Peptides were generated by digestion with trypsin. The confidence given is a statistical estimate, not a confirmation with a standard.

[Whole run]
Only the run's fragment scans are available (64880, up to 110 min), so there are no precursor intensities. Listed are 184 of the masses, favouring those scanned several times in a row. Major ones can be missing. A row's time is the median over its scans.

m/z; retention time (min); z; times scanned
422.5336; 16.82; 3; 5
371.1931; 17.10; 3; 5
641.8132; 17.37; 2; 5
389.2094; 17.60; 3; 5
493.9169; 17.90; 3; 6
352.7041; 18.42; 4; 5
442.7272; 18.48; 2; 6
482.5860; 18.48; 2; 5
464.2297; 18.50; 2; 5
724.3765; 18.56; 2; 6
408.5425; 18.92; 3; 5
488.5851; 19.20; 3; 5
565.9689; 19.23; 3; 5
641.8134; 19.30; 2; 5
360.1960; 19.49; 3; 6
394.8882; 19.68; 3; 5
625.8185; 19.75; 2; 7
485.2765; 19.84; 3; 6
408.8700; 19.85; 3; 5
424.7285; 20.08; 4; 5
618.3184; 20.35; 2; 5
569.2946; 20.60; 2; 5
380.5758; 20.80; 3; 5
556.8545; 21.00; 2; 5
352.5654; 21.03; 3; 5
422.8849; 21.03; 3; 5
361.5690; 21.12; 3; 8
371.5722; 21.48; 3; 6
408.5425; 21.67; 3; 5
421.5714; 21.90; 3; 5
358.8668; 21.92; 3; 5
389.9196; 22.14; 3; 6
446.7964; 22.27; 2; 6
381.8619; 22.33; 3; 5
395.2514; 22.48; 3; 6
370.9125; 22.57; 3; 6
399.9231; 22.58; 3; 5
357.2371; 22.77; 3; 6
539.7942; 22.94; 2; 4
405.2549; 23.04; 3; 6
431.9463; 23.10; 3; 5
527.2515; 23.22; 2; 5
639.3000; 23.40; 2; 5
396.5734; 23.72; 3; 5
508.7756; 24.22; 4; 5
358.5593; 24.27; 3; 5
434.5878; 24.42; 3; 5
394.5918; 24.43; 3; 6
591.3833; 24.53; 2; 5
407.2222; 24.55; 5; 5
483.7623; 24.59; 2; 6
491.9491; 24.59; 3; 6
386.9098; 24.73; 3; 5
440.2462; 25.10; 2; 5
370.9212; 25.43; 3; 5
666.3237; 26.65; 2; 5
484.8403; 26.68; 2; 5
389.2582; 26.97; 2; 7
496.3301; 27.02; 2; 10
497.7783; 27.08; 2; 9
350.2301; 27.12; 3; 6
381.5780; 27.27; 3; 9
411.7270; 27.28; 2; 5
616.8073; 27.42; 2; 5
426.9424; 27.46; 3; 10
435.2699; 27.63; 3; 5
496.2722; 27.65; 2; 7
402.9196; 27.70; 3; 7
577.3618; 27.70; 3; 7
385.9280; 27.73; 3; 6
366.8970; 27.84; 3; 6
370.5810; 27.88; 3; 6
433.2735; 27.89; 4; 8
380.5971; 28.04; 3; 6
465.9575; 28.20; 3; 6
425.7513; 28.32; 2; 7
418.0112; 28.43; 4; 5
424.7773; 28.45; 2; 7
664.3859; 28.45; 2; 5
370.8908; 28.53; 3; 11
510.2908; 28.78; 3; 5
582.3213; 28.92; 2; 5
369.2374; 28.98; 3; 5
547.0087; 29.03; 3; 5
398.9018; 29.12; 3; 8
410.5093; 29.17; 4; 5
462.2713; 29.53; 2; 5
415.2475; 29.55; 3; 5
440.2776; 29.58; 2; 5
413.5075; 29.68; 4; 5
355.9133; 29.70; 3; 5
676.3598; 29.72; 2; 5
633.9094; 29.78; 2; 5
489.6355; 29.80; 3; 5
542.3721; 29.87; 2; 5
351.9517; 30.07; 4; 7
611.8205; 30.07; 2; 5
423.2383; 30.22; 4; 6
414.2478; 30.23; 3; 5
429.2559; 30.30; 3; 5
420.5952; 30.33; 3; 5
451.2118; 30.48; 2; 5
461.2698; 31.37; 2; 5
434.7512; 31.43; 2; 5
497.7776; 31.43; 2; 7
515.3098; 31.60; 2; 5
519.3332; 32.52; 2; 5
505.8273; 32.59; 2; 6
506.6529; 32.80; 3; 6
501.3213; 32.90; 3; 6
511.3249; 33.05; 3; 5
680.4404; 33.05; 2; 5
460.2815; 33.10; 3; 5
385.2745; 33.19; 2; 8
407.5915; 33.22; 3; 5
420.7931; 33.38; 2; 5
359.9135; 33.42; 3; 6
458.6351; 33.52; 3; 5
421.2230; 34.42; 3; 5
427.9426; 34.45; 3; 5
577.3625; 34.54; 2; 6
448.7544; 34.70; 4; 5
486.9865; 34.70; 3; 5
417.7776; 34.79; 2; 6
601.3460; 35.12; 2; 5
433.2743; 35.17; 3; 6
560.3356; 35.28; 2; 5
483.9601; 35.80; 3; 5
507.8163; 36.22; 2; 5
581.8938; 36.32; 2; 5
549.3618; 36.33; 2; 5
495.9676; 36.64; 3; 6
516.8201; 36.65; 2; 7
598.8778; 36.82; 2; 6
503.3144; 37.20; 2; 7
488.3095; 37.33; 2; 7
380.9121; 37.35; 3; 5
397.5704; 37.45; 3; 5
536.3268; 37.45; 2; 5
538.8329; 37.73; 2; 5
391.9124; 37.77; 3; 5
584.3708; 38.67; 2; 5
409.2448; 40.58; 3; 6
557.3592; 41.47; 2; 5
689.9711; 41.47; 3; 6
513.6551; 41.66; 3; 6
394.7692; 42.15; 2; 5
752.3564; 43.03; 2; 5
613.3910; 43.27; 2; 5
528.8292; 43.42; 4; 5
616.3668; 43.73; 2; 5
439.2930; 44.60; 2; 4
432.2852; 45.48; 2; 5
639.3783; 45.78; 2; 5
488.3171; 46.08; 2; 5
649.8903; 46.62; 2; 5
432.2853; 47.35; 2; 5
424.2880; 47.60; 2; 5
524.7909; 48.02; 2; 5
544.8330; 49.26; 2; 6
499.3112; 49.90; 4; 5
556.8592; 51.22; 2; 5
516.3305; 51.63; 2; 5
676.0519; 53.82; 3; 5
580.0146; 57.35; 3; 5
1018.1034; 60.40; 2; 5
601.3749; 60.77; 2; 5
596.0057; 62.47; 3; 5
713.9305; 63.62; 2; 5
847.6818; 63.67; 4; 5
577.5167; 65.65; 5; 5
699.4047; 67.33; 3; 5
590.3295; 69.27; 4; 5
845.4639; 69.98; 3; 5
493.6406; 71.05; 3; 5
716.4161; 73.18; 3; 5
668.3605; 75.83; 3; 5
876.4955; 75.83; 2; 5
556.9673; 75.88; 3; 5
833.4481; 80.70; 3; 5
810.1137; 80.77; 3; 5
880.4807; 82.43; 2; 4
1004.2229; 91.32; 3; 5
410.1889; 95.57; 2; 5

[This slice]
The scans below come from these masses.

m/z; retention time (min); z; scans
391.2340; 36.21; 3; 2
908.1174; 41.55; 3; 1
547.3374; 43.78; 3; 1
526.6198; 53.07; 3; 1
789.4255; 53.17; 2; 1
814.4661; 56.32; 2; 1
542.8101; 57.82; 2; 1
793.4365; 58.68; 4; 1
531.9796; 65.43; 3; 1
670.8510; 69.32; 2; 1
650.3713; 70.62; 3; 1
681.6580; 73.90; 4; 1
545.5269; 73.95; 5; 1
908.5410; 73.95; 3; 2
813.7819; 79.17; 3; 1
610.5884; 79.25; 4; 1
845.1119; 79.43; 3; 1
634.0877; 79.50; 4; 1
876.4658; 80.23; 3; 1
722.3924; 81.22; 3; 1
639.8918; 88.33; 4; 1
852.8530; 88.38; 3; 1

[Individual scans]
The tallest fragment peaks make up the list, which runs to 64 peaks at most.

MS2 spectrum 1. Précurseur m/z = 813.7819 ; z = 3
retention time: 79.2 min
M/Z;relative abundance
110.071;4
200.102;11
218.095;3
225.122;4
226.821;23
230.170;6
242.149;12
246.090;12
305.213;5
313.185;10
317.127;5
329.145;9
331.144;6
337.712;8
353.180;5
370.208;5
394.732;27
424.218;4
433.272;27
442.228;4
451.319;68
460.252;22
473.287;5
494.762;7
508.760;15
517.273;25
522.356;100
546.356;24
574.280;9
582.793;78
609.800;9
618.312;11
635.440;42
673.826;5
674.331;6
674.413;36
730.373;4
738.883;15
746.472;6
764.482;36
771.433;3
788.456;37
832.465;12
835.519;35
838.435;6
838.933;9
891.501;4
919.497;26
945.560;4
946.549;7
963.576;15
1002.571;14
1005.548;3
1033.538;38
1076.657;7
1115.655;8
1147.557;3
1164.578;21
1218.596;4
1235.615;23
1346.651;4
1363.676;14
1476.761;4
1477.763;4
Candidates:
1. [TMTpro]-QLQNMNMAQLQAEIAK[TMTpro] (confidence 0.99)
Assignments: AQ internal at 200.102 | NM-CO internal at 218.095 | LQ internal at 242.149 | NM internal at 246.090 | cleaved tag at 305.213 | AQL internal at 313.185 | NMA internal at 317.127 | QAE internal at 329.145 | MAQ internal at 331.144 | QLQ internal at 370.208 | b1 at 433.272 | LQAE internal at 442.228 | y1 at 451.319 | y6-H2O^2 at 473.287 | y2 at 522.356 | b2 at 546.356 | y3 at 635.440 | b3 at 674.413 | y4-H2O at 746.472 | y4 at 764.482 | b4-NH3 at 771.433 | b4 at 788.456 | y5 at 835.519 | a5 at 891.501 | b5 at 919.497 | y6-H2O at 945.560 | y6-NH3 at 946.549 | y6 at 963.576 | a6 at 1005.548 | b6 at 1033.538 | y7 at 1076.657 | b7-NH3 at 1147.557 | b7 at 1164.578 | b8-NH3 at 1218.596 | b8 at 1235.615 | b9-NH3 at 1346.651 | b9 at 1363.676 | b10 at 1476.761 | b10 iso1 at 1477.763

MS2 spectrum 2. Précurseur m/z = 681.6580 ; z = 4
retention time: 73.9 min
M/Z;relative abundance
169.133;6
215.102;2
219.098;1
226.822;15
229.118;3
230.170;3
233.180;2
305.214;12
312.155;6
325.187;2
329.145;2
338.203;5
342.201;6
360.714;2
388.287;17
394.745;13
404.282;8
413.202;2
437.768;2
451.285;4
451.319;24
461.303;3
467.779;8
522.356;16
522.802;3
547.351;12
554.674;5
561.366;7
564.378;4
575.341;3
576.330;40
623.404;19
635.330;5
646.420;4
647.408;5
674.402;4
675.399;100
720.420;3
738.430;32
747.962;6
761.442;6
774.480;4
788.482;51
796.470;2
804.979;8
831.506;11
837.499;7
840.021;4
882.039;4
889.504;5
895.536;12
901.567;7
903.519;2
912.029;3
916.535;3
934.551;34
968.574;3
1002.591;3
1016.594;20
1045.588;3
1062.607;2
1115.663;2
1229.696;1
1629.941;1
Candidates:
1. [TMTpro]-VGDVILDVNK[TMTpro]QPVDTAK[TMTpro] (confidence 0.99)
Assignments: DV internal at 215.102 | LD internal at 229.118 | cleaved tag at 305.214 | PVD internal at 312.155 | QPV internal at 325.187 | DVN internal at 329.145 | ILD internal at 342.201 | y4-H2O^2 at 360.714 | b1 at 404.282 | PVDT internal at 413.202 | y1 at 451.319 | b2 at 461.303 | y6^2 at 467.779 | y2 at 522.356 | y7-H2O^2 at 522.802 | NK[TMTpro] internal at 547.351 | K[TMTpro]Q internal at 561.366 | b3 at 576.330 | y3 at 623.404 | VNK[TMTpro] internal at 646.420 | a4 at 647.408 | b4 at 675.399 | y4-H2O at 720.420 | y4 at 738.430 | y8^2 at 747.962 | DVNK[TMTpro] internal at 761.442 | VNK[TMTpro]Q internal at 774.480 | b5 at 788.482 | y9-NH3^2 at 796.470 | y9^2 at 804.979 | b10^2 at 831.506 | y5 at 837.499 | b11^2 at 895.536 | b6 at 901.567 | y11-NH3^2 at 903.519 | y11^2 at 912.029 | y6-H2O at 916.535 | y6 at 934.551 | y12^2 at 968.574 | b7 at 1016.594 | y7-NH3 at 1045.588 | y7 at 1062.607 | b8 at 1115.663 | b9 at 1229.696

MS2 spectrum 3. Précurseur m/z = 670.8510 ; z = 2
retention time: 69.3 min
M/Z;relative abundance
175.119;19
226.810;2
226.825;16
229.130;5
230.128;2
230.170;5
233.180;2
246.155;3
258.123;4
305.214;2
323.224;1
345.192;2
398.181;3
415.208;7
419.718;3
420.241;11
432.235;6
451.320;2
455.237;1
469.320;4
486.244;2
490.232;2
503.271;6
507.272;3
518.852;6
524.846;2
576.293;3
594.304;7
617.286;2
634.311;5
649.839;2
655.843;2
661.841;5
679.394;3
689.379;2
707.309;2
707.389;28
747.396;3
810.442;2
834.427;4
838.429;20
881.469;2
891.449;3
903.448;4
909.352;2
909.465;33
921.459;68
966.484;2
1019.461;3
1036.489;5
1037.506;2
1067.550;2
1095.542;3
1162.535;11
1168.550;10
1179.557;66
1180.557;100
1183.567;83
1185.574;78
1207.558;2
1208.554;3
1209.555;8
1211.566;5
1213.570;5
Candidates:
1. [TMTpro]-DSSLMAWAR (confidence 0.99)
Assignments: y1 at 175.119 | y2-NH3 at 229.130 | y2 at 246.155 | cleaved tag at 305.214 | y3-NH3 at 415.208 | b1 at 420.241 | y3 at 432.235 | y4-NH3 at 486.244 | y4 at 503.271 | b2 at 507.272 | b3-H2O at 576.293 | b3 at 594.304 | y5-NH3 at 617.286 | y5 at 634.311 | prec-H2O^2 at 661.841 | a4 at 679.394 | b4-H2O at 689.379 | b4 at 707.389 | y6 at 747.396 | y7 at 834.427 | b5 at 838.429 | a6 at 881.469 | b6-H2O at 891.449 | y8-H2O at 903.448 | b6 at 909.465 | y8 at 921.459 | a7 at 1067.550 | b7 at 1095.542

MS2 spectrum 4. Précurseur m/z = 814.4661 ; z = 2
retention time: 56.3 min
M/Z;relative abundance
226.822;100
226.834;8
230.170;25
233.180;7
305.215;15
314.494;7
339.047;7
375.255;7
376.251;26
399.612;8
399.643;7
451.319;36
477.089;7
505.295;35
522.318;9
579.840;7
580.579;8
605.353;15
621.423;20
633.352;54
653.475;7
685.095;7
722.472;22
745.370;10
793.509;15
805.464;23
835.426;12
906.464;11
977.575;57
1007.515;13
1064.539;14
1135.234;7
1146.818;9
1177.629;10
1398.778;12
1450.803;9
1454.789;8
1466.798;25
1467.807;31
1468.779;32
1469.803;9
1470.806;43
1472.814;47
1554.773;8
Candidates:
1. [TMTpro]-AEQW[Oxidation]ATGLK[TMTpro] (confidence 0.90)
Assignments: cleaved tag at 305.215 | b1 at 376.251 | y1 at 451.319 | b2 at 505.295 | a3 at 605.353 | y3 at 621.423 | b3 at 633.352 | y4 at 722.472 | y5 at 793.509 | prec-H2O^2 at 805.464 | b4 at 835.426 | b5 at 906.464 | y6-H2O at 977.575 | b6 at 1007.515 | b7 at 1064.539 | b8 at 1177.629

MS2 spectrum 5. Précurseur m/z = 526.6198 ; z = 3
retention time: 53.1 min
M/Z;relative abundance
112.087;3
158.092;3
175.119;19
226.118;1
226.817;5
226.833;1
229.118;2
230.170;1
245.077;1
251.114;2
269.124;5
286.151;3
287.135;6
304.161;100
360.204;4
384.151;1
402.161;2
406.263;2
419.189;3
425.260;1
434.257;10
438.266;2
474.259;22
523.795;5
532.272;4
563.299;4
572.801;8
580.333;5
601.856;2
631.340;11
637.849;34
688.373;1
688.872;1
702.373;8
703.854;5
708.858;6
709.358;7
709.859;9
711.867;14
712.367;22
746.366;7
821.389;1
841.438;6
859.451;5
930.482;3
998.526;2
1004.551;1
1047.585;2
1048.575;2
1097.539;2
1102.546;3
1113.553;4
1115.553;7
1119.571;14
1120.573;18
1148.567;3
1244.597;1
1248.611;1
Candidates:
1. [TMTpro]-EERLDVLDER (confidence 0.99)
Assignments: immonium R-NH3 at 112.087 | y1-NH3 at 158.092 | y1 at 175.119 | LD internal at 229.118 | DE internal at 245.077 | y2-H2O at 286.151 | y2-NH3 at 287.135 | y2 at 304.161 | b3^2 at 360.204 | y3-NH3 at 402.161 | a1 at 406.263 | y3 at 419.189 | b1 at 434.257 | b5^2 at 474.259 | b6^2 at 523.795 | y4 at 532.272 | b2 at 563.299 | y9^2 at 572.801 | b7^2 at 580.333 | y5 at 631.340 | b8^2 at 637.849 | b9^2 at 702.373 | y6 at 746.366 | y7-H2O at 841.438 | y7 at 859.451 | b5-NH3 at 930.482 | y8-NH3 at 998.526

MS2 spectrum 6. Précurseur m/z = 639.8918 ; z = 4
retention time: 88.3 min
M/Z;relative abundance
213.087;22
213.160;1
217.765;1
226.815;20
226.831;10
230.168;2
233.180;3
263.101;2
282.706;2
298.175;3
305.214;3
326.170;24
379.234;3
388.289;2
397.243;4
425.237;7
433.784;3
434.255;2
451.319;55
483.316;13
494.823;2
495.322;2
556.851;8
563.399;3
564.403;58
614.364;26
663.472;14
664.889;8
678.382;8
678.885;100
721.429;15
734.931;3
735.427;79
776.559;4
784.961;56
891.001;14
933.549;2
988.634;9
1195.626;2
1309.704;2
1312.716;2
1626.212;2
Candidates:
1. [TMTpro]-EK[TMTpro]VFDEIVPDLVLK[TMTpro] (confidence 0.99)
Assignments: PD internal at 213.087 | IV internal at 213.160 | FD internal at 263.101 | y2^2 at 282.706 | cleaved tag at 305.214 | PDL internal at 326.170 | IVPD internal at 425.237 | b2^2 at 433.784 | b1 at 434.255 | y1 at 451.319 | b3^2 at 483.316 | y6^2 at 494.823 | b4^2 at 556.851 | y2 at 564.403 | b5^2 at 614.364 | y3 at 663.472 | b6^2 at 678.885 | b7^2 at 735.427 | y4 at 776.559 | b8^2 at 784.961 | b10^2 at 891.001 | y6 at 988.634

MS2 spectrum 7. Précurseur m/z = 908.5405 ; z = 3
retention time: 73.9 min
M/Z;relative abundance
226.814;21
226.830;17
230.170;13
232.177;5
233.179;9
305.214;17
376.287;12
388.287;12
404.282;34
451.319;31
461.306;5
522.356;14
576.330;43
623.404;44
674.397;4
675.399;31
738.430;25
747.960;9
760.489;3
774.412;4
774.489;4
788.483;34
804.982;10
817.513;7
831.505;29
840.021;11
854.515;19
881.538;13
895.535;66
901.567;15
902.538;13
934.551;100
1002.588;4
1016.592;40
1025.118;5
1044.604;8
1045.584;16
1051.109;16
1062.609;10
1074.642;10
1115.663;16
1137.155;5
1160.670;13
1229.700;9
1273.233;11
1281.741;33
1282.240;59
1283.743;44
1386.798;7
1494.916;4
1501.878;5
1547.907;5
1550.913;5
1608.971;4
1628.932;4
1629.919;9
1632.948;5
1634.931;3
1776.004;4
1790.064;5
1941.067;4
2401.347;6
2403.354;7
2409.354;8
Same neutral mass as scan 2, at another charge and at about the same time. Recurring here: scan 2's y1, y2, y3, y4, y6, y7, y8^2 and y9^2.
Candidates:
1. [TMTpro]-VGDVILDVNK[TMTpro]QPVDTAK[TMTpro] (confidence 0.99)
Assignments: cleaved tag at 305.214 | a1 at 376.287 | b1 at 404.282 | y1 at 451.319 | b2 at 461.306 | y2 at 522.356 | b3 at 576.330 | y3 at 623.404 | b4 at 675.399 | y4 at 738.430 | y8^2 at 747.960 | a5 at 760.489 | b5 at 788.483 | y9^2 at 804.982 | b10^2 at 831.505 | y10^2 at 854.515 | b11^2 at 895.535 | b6 at 901.567 | prec-H2O^3 at 902.538 | y6 at 934.551 | b7 at 1016.592 | y13^2 at 1025.118 | y7-H2O at 1044.604 | y7-NH3 at 1045.584 | b14^2 at 1051.109 | y7 at 1062.609 | y14^2 at 1074.642 | b8 at 1115.663 | b16^2 at 1137.155 | y16^2 at 1160.670 | b9 at 1229.700 | y8 at 1494.916 | b11 at 1790.064

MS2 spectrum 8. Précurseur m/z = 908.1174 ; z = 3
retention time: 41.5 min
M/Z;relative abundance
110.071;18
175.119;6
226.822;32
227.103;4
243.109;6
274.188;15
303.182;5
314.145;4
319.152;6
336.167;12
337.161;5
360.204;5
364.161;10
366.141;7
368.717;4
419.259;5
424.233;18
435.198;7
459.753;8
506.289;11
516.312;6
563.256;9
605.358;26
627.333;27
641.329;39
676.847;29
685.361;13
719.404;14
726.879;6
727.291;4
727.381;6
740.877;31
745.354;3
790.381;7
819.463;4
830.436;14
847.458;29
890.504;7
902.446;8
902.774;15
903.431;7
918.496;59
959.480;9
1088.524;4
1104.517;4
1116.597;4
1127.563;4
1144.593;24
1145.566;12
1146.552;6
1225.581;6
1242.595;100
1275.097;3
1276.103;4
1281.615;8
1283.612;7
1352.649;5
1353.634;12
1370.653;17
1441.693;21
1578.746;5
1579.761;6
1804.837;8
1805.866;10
Candidates:
1. [TMTpro]-NSVNQAPEHAQPGEEGQEIEVR (confidence 0.99)
Assignments: immonium H at 110.071 | y1 at 175.119 | PE internal at 227.103 | NQ internal at 243.109 | y2 at 274.188 | NQA internal at 314.145 | HAQ internal at 337.161 | PEH internal at 364.161 | b1 at 419.259 | APEH internal at 435.198 | b2 at 506.289 | y4 at 516.312 | PEHAQ internal at 563.256 | b3 at 605.358 | b9^2 at 641.329 | b10^2 at 676.847 | b4 at 719.404 | b11^2 at 740.877 | a5 at 819.463 | y7 at 830.436 | b5 at 847.458 | a6 at 890.504 | prec-NH3^3 at 902.446 | prec-NH3^3 iso1 at 902.774 | b6 at 918.496 | y8 at 959.480 | y9 at 1088.524 | a8 at 1116.597 | b8-NH3 at 1127.563 | b8 at 1144.593 | y11 at 1242.595 | y12-H2O at 1352.649 | y12-NH3 at 1353.634 | y12 at 1370.653 | y13 at 1441.693 | y14 at 1578.746 | y14 iso1 at 1579.761 | y16 at 1804.837

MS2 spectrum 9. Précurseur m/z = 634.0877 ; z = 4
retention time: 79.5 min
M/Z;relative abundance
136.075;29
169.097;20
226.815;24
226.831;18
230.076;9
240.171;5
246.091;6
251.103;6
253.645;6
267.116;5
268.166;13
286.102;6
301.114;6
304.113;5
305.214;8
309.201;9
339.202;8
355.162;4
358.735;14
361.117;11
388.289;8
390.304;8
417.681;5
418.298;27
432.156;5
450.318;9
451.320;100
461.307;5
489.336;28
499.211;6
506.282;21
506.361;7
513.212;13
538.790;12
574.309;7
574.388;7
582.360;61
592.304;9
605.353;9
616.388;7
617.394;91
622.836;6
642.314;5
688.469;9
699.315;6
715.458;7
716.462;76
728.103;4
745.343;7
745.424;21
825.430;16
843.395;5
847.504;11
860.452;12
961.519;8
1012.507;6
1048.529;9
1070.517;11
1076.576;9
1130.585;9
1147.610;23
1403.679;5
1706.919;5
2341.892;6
Candidates:
1. [TMTpro]-IAQVMNDAPAVASTDYMK[TMTpro] (confidence 0.99)
Assignments: immonium Y at 136.075 | AP internal at 169.097 | ND internal at 230.076 | MN internal at 246.091 | PAV internal at 268.166 | STD-H2O internal at 286.102 | NDA internal at 301.114 | STD internal at 304.113 | cleaved tag at 305.214 | APAV internal at 339.202 | DAPA internal at 355.162 | MND internal at 361.117 | a1 at 390.304 | b1 at 418.298 | MNDA internal at 432.156 | y1 at 451.320 | b2 at 489.336 | y2 at 582.360 | b3 at 617.394 | a4 at 688.469 | b4 at 716.462 | y3 at 745.424 | b5 at 847.504 | y4 at 860.452 | y6 at 1048.529 | b7 at 1076.576 | b8-NH3 at 1130.585 | b8 at 1147.610

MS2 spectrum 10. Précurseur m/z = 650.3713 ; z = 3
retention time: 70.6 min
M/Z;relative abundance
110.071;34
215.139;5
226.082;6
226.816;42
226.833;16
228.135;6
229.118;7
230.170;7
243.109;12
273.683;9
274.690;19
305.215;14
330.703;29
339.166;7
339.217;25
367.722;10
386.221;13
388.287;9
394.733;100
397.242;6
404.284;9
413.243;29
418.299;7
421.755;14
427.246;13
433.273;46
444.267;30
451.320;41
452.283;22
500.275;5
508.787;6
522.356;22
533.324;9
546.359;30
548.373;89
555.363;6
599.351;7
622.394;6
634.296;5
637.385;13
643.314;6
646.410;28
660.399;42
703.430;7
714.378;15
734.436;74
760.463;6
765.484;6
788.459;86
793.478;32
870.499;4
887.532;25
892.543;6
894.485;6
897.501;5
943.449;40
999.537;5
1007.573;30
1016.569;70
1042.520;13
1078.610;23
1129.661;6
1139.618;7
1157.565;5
Candidates:
1. [TMTpro]-VELFVDAHPDAK[TMTpro] (confidence 0.99)
Assignments: immonium H at 110.071 | cleaved tag at 305.215 | y4^2 at 367.722 | b1 at 404.284 | y5-H2O^2 at 427.246 | y1 at 451.320 | y2 at 522.356 | b2 at 533.324 | y3 at 637.385 | b3 at 646.410 | b10^2 at 714.378 | y4 at 734.436 | a4 at 765.484 | b4 at 793.478 | b5 at 892.543 | b6 at 1007.573 | b7 at 1078.610

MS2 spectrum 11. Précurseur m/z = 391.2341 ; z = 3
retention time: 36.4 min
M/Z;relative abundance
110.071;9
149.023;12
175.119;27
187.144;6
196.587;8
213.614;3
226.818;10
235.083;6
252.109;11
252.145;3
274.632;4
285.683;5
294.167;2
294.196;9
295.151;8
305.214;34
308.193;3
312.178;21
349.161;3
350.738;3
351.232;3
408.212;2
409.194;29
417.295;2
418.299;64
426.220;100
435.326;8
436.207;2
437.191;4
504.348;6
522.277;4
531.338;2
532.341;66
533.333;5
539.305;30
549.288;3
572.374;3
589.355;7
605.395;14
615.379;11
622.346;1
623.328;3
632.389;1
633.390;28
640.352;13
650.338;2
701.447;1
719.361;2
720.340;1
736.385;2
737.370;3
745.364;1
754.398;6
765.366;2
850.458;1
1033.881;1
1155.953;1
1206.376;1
Candidates:
1. [TMTpro]-LNTINHR (confidence 0.99)
Assignments: immonium H at 110.071 | y1 at 175.119 | y3^2 at 213.614 | NH internal at 252.109 | y2-H2O at 294.167 | y2-NH3 at 295.151 | cleaved tag at 305.214 | y2 at 312.178 | y3-H2O at 408.212 | y3-NH3 at 409.194 | b1 at 418.299 | y3 at 426.220 | a2 at 504.348 | y4-NH3 at 522.277 | b2 at 532.341 | y4 at 539.305 | a3 at 605.395 | b3-H2O at 615.379 | y5-H2O at 622.346 | y5-NH3 at 623.328 | b3 at 633.390 | y5 at 640.352 | y6-H2O at 736.385 | y6-NH3 at 737.370 | y6 at 754.398

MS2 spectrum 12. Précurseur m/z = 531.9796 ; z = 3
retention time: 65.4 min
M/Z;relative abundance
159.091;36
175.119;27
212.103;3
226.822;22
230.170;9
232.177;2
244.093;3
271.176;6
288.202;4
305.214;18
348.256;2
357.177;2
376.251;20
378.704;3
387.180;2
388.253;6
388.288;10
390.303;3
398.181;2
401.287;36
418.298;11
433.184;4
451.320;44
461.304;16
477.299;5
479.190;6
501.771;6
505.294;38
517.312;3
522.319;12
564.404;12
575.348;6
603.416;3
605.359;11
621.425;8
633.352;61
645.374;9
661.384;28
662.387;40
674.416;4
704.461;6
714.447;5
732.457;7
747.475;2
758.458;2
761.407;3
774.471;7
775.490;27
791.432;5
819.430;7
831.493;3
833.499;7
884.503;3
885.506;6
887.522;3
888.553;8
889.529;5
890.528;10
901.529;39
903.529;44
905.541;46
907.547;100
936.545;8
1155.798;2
Against scan 4, the neutral mass is about 34.00 Da lighter. Recurring here: scan 4's b1, b2, b3, y1 and y3.
Candidates:
1. [TMTpro]-AEQWAT[Dehydrated]GLK[TMTpro] (confidence 0.90)
Assignments: immonium W at 159.091 | AT[Dehydrated]G internal at 212.103 | cleaved tag at 305.214 | a1 at 348.256 | b1 at 376.251 | y5^2 at 388.253 | WAT[Dehydrated]G internal at 398.181 | y1 at 451.320 | a2 at 477.299 | b2 at 505.294 | y2 at 564.404 | y3-H2O at 603.416 | a3 at 605.359 | y3 at 621.425 | b3 at 633.352 | y4 at 704.461 | a4 at 791.432 | b4 at 819.430

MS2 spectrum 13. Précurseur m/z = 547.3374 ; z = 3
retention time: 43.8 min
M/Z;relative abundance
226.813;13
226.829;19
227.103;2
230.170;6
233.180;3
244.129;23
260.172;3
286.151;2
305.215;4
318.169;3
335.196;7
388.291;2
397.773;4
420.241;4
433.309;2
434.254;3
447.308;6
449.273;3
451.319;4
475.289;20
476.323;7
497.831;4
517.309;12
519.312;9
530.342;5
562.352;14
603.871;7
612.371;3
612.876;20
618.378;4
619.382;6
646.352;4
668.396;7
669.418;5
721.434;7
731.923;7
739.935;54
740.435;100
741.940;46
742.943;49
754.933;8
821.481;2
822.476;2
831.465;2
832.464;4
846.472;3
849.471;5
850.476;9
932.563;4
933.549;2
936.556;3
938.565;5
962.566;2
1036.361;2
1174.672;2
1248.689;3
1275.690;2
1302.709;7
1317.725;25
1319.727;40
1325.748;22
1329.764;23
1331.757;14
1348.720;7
Candidates:
1. [TMTpro]-GK[TMTpro]VTETLQR (confidence 0.90)
Assignments: y2-NH3 at 286.151 | cleaved tag at 305.215 | b2^2 at 397.773 | b3^2 at 447.308 | b4^2 at 497.831 | y4 at 517.309 | b5^2 at 562.352 | b6-H2O^2 at 603.871 | b6^2 at 612.876 | y5 at 646.352 | b7^2 at 669.418 | y7 at 846.472

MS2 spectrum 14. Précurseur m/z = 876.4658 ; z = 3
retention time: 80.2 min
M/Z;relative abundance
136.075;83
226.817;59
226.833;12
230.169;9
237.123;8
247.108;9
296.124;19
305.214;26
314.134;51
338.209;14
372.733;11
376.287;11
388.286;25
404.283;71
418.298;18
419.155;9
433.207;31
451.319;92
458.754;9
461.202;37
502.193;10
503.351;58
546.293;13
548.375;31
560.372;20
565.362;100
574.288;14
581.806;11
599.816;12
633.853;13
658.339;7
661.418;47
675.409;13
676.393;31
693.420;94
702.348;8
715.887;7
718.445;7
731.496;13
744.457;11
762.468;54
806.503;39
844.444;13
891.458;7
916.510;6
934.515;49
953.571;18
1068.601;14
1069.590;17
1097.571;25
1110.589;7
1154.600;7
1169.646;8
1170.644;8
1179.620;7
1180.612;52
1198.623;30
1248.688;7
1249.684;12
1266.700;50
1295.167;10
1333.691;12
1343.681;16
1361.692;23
Candidates:
1. [TMTpro]-VVGTTN[Deamidated]GYTYPTDFLQNK[TMTpro] (confidence 0.95)
Assignments: immonium Y at 136.075 | PTD-H2O internal at 296.124 | cleaved tag at 305.214 | PTD internal at 314.134 | a1 at 376.287 | b1 at 404.283 | y1 at 451.319 | PTDF internal at 461.202 | b2 at 503.351 | b3 at 560.372 | y2 at 565.362 | PTDFL internal at 574.288 | y8^2 at 633.853 | b4 at 661.418 | y3-H2O at 675.409 | y3-NH3 at 676.393 | y3 at 693.420 | PTDFLQ internal at 702.348 | b5-H2O at 744.457 | b5 at 762.468 | y4 at 806.503 | b7-H2O at 916.510 | b7 at 934.515 | y5 at 953.571 | y6 at 1068.601 | a8 at 1069.590 | b8 at 1097.571 | y7 at 1169.646 | y7 iso1 at 1170.644 | b9-H2O at 1180.612 | b9 at 1198.623 | y8-H2O at 1248.688 | y8 at 1266.700 | a10 at 1333.691 | b10-H2O at 1343.681 | b10 at 1361.692

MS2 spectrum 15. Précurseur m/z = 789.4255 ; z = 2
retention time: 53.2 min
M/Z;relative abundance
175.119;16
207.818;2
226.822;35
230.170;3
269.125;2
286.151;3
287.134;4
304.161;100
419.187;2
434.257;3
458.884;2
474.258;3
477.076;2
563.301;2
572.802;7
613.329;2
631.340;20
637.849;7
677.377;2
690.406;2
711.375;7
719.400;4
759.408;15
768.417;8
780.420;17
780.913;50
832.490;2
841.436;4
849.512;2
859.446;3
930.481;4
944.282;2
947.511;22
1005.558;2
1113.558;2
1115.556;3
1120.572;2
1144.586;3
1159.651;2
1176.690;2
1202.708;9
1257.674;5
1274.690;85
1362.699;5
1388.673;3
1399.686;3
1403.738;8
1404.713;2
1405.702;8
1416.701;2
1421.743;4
Same neutral mass as scan 5, in a different charge state and at about the same time. Recurring here: that scan's b5^2, b8^2, y1, y2, y3, y5, y7 and y9^2.
Candidates:
1. [TMTpro]-EERLDVLDER (confidence 0.99)
Assignments: y1 at 175.119 | y2-H2O at 286.151 | y2-NH3 at 287.134 | y2 at 304.161 | y3 at 419.187 | b1 at 434.257 | b5^2 at 474.258 | b2 at 563.301 | y9^2 at 572.802 | y5-H2O at 613.329 | y5 at 631.340 | b8^2 at 637.849 | b3 at 719.400 | prec-H2O^2 at 780.420 | prec-NH3^2 at 780.913 | b4 at 832.490 | y7-H2O at 841.436 | y7 at 859.446 | b5-NH3 at 930.481 | b5 at 947.511 | y9 at 1144.586 | b7 at 1159.651 | b8-NH3 at 1257.674 | b8 at 1274.690 | b9 at 1403.738

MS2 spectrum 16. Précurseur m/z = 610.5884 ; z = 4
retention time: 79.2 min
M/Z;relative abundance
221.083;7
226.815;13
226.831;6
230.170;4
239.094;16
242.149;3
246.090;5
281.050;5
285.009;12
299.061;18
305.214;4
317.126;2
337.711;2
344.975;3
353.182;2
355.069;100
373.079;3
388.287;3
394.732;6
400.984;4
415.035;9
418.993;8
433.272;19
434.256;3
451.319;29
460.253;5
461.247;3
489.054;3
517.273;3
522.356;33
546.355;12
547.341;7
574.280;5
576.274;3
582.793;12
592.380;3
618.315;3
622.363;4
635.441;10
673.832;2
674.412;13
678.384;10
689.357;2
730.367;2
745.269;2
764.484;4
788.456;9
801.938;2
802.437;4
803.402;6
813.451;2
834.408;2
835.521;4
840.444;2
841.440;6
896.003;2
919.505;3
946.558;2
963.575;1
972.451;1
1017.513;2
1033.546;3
The same neutral mass as scan 1, at another charge and at about the same time. Shared peaks include that scan's b5, b6, y1, y2, y3, y4, y5 and y6.
Candidates:
1. [TMTpro]-QLQNMNMAQLQAEIAK[TMTpro] (confidence 0.99)
Assignments: cleaved tag at 305.214 | NMA internal at 317.126 | b1 at 433.272 | y1 at 451.319 | y2 at 522.356 | b2 at 546.355 | y3 at 635.441 | b3 at 674.412 | y4 at 764.484 | b4 at 788.456 | y5 at 835.521 | b5 at 919.505 | y6-NH3 at 946.558 | y6 at 963.575 | b6 at 1033.546
Probably mixed in: [TMTpro]-ELMYWNLDNTAR (3+, m/z 610.64): y4 at 461.247 | b2 at 547.341 | y5 at 576.274 | b3 at 678.384 | y6 at 689.357 | y7 at 803.402 | b4 at 841.440

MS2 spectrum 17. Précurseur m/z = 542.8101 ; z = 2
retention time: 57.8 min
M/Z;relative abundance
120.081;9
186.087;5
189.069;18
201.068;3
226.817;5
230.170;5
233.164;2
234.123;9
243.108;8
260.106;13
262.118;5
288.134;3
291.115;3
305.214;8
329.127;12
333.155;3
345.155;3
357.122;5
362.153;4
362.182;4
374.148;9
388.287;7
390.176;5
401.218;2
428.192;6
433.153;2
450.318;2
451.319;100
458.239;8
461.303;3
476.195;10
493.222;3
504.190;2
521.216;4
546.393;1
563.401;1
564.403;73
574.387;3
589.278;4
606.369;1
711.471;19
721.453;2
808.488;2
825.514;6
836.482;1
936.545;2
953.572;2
Candidates:
1. MGANFLK[TMTpro] (confidence 0.99)
Assignments: immonium F at 120.081 | AN internal at 186.087 | b2 at 189.069 | NF-CO internal at 234.123 | GAN internal at 243.108 | b3 at 260.106 | NF internal at 262.118 | cleaved tag at 305.214 | ANF internal at 333.155 | b4-NH3 at 357.122 | b4 at 374.148 | GANF internal at 390.176 | y1 at 451.319 | a5 at 493.222 | b5-NH3 at 504.190 | b5 at 521.216 | y2-H2O at 546.393 | y2 at 564.403 | y3 at 711.471 | y4-NH3 at 808.488 | y4 at 825.514 | y6-NH3 at 936.545 | y6 at 953.572

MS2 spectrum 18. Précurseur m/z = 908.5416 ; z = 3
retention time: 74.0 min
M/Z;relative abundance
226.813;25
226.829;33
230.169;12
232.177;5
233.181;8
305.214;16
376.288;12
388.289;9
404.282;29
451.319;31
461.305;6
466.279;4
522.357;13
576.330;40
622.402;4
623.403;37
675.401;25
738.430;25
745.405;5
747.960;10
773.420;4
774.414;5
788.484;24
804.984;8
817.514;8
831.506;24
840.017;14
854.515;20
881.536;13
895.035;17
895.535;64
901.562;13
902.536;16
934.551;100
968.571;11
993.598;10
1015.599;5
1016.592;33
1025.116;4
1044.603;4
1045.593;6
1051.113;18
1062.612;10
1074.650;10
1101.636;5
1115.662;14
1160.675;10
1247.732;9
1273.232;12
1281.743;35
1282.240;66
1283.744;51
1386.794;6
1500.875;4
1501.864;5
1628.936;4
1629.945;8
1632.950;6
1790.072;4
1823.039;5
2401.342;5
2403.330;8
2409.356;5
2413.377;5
Same neutral mass as scan 2, in a different charge state and at about the same time. The peaks in common include scan 2's y2, y3, y4, y6, y7, y8^2, y9^2 and y12^2.
Candidates:
1. [TMTpro]-VGDVILDVNK[TMTpro]QPVDTAK[TMTpro] (confidence 0.99)
Assignments: cleaved tag at 305.214 | a1 at 376.288 | b1 at 404.282 | y1 at 451.319 | b2 at 461.305 | y2 at 522.357 | b3 at 576.330 | y3 at 623.403 | b4 at 675.401 | y4 at 738.430 | y8^2 at 747.960 | b5 at 788.484 | y9^2 at 804.984 | b10^2 at 831.506 | y10^2 at 854.515 | b11^2 at 895.535 | b6 at 901.562 | prec-H2O^3 at 902.536 | y6 at 934.551 | y12^2 at 968.571 | b13^2 at 993.598 | b7 at 1016.592 | y13^2 at 1025.116 | y7-H2O at 1044.603 | y7-NH3 at 1045.593 | b14^2 at 1051.113 | y7 at 1062.612 | y14^2 at 1074.650 | b15^2 at 1101.636 | b8 at 1115.662 | y16^2 at 1160.675 | b11 at 1790.072 | y11 at 1823.039

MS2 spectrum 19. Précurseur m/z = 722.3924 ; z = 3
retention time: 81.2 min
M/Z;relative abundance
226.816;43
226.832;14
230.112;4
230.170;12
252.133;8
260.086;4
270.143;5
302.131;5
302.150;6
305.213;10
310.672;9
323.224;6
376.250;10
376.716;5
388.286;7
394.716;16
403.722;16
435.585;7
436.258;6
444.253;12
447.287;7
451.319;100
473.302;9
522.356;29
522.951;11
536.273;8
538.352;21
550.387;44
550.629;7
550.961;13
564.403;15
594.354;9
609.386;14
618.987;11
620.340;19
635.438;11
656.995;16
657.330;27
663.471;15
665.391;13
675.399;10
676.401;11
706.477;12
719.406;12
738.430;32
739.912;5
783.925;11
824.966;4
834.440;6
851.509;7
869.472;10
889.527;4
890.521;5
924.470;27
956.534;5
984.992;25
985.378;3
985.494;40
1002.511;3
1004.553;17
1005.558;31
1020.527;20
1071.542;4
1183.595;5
Candidates:
1. [TMTpro]-AAFASGDFATALEASK[TMTpro] (confidence 0.99)
Assignments: SGD internal at 260.086 | cleaved tag at 305.213 | b1 at 376.250 | b2 at 447.287 | y1 at 451.319 | y2 at 538.352 | b3 at 594.354 | y3 at 609.386 | b4 at 665.391 | y4 at 738.430 | y5 at 851.509 | b7 at 924.470 | b8 at 1071.542
Probably mixed in: [TMTpro]-ALADITDPATGAVIVK[TMTpro] (3+, m/z 721.77): y2 at 550.387 | y3 at 663.471 | b4 at 675.399 | b6 at 889.527 | b7 at 1004.553

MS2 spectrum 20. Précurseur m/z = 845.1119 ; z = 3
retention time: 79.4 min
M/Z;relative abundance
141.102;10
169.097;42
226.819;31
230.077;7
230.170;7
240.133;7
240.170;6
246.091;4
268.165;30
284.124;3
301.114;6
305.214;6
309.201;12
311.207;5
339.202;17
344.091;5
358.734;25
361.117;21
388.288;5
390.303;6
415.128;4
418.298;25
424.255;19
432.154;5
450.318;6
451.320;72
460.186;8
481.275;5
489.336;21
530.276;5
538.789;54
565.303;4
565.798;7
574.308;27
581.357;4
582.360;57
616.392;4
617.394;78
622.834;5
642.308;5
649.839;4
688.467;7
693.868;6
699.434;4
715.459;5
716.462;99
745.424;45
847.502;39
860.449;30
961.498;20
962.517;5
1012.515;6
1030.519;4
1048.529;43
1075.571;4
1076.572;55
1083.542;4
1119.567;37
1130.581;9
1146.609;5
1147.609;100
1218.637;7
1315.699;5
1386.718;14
The same neutral mass as scan 9, at another charge and at about the same time. Shared peaks include that scan's b5, b7, b8, y1, y2, y3, y4 and y6.
Candidates:
1. [TMTpro]-IAQVMNDAPAVASTDYMK[TMTpro] (confidence 0.99)
Assignments: AP-CO internal at 141.102 | AP internal at 169.097 | ND internal at 230.077 | APA internal at 240.133 | MN internal at 246.091 | PAV internal at 268.165 | DAP internal at 284.124 | NDA internal at 301.114 | cleaved tag at 305.214 | APAV internal at 339.202 | MND internal at 361.117 | a1 at 390.303 | b1 at 418.298 | MNDA internal at 432.154 | y1 at 451.320 | VMND internal at 460.186 | b2 at 489.336 | y2 at 582.360 | b3 at 617.394 | a4 at 688.467 | y10^2 at 693.868 | b4-NH3 at 699.434 | b4 at 716.462 | y3 at 745.424 | b5 at 847.502 | y4 at 860.449 | y5 at 961.498 | y6-H2O at 1030.519 | y6 at 1048.529 | b7 at 1076.572 | y7 at 1119.567 | b8-NH3 at 1130.581 | b8 at 1147.609 | y8 at 1218.637 | b10 at 1315.699 | y10 at 1386.718

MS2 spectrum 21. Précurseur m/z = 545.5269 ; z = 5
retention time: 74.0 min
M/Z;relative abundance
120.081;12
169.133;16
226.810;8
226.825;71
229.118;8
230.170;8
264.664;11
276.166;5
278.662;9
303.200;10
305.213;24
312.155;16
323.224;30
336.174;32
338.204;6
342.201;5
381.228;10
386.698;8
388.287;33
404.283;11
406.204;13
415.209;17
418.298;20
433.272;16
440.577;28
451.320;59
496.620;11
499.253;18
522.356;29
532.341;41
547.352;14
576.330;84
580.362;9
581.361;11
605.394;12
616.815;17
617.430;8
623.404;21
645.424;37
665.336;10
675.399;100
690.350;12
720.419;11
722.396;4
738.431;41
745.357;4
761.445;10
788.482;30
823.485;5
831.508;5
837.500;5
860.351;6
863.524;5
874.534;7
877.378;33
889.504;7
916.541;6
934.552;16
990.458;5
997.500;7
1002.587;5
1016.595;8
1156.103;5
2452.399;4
Same neutral mass as scan 7, at another charge and at about the same time. The peaks in common include that scan's b5, b7, b10^2, y1, y2, y3, y4 and y6.
Candidates:
1. [TMTpro]-VGDVILDVNK[TMTpro]QPVDTAK[TMTpro] (confidence 0.99)
Assignments: y3-H2O^2 at 303.200 | cleaved tag at 305.213 | PVD internal at 312.155 | ILD internal at 342.201 | b1 at 404.283 | y1 at 451.320 | y2 at 522.356 | b3 at 576.330 | y3-H2O at 605.394 | y3 at 623.404 | b4 at 675.399 | y4-H2O at 720.419 | y4 at 738.431 | DVNK[TMTpro] internal at 761.445 | b5 at 788.482 | b10^2 at 831.508 | y5 at 837.500 | y6-H2O at 916.541 | y6 at 934.552 | b7 at 1016.595

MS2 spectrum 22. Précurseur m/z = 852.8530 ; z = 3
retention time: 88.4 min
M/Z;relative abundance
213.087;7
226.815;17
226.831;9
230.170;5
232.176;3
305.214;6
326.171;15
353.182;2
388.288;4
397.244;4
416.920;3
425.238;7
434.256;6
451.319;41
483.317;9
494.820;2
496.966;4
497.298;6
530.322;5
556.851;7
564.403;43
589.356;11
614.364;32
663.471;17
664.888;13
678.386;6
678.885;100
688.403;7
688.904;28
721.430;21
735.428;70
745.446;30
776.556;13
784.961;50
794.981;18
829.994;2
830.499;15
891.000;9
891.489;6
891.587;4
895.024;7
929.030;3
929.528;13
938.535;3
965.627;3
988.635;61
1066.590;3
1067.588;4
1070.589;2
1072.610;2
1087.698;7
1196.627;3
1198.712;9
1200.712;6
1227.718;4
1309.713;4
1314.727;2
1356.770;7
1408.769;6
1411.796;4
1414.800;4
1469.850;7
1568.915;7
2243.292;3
Same neutral mass as scan 6, at another charge and at about the same time. Recurring here: that scan's b8^2, b10^2, y1, y2, y3, y4, y6 and y6^2.
Candidates:
1. [TMTpro]-EK[TMTpro]VFDEIVPDLVLK[TMTpro] (confidence 0.99)
Assignments: PD internal at 213.087 | cleaved tag at 305.214 | PDL internal at 326.171 | IVPD internal at 425.238 | b1 at 434.256 | y1 at 451.319 | b3^2 at 483.317 | y6^2 at 494.820 | b4^2 at 556.851 | y2 at 564.403 | b5^2 at 614.364 | y3 at 663.471 | b6^2 at 678.885 | b7^2 at 735.428 | y4 at 776.556 | b8^2 at 784.961 | b10^2 at 891.000 | y5 at 891.587 | b11-H2O^2 at 938.535 | b3 at 965.627 | y6 at 988.635 | y7 at 1087.698 | b5 at 1227.718 | b6 at 1356.770 | b7 at 1469.850 | b8 at 1568.915

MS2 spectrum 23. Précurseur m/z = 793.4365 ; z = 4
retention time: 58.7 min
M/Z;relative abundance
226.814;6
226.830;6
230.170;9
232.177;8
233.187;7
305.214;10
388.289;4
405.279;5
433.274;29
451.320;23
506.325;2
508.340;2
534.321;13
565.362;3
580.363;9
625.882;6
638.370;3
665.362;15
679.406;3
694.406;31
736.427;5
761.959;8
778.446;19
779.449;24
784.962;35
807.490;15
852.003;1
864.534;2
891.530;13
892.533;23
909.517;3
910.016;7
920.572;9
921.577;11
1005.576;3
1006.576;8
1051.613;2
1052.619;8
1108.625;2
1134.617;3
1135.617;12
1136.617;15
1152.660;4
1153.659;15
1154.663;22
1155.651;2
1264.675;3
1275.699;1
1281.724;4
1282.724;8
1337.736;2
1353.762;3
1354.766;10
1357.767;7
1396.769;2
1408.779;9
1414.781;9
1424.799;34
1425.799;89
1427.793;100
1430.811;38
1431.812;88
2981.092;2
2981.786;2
Candidates:
1. [TMTpro]-TIPDSK[TMTpro]PQVQDPSTQGFGGGGGK[TMTpro] (confidence 0.90)
Assignments: cleaved tag at 305.214 | y1 at 451.320 | y2 at 508.340 | y3 at 565.362 | b6^2 at 625.882 | y5 at 679.406 | y6 at 736.427 | b10^2 at 852.003 | b11^2 at 909.517 | b16-H2O^2 at 1135.617

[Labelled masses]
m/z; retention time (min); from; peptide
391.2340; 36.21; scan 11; [TMTpro]-LNTINHR
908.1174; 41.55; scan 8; [TMTpro]-NSVNQAPEHAQPGEEGQEIEVR
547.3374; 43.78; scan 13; [TMTpro]-GK[TMTpro]VTETLQR
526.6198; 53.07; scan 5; [TMTpro]-EERLDVLDER
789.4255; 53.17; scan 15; [TMTpro]-EERLDVLDER
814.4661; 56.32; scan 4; [TMTpro]-AEQW[Oxidation]ATGLK[TMTpro]
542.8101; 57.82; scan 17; MGANFLK[TMTpro]
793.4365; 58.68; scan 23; [TMTpro]-TIPDSK[TMTpro]PQVQDPSTQGFGGGGGK[TMTpro]
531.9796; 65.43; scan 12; [TMTpro]-AEQWAT[Dehydrated]GLK[TMTpro]
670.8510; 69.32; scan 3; [TMTpro]-DSSLMAWAR
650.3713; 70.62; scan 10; [TMTpro]-VELFVDAHPDAK[TMTpro]
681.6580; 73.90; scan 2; [TMTpro]-VGDVILDVNK[TMTpro]QPVDTAK[TMTpro]
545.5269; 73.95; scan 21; [TMTpro]-VGDVILDVNK[TMTpro]QPVDTAK[TMTpro]
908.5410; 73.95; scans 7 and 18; [TMTpro]-VGDVILDVNK[TMTpro]QPVDTAK[TMTpro]
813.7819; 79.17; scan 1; [TMTpro]-QLQNMNMAQLQAEIAK[TMTpro]
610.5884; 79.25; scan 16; [TMTpro]-QLQNMNMAQLQAEIAK[TMTpro]
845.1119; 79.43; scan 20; [TMTpro]-IAQVMNDAPAVASTDYMK[TMTpro]
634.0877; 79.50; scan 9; [TMTpro]-IAQVMNDAPAVASTDYMK[TMTpro]
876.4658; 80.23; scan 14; [TMTpro]-VVGTTN[Deamidated]GYTYPTDFLQNK[TMTpro]
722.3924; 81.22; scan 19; [TMTpro]-AAFASGDFATALEASK[TMTpro]
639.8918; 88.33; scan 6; [TMTpro]-EK[TMTpro]VFDEIVPDLVLK[TMTpro]
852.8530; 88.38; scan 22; [TMTpro]-EK[TMTpro]VFDEIVPDLVLK[TMTpro]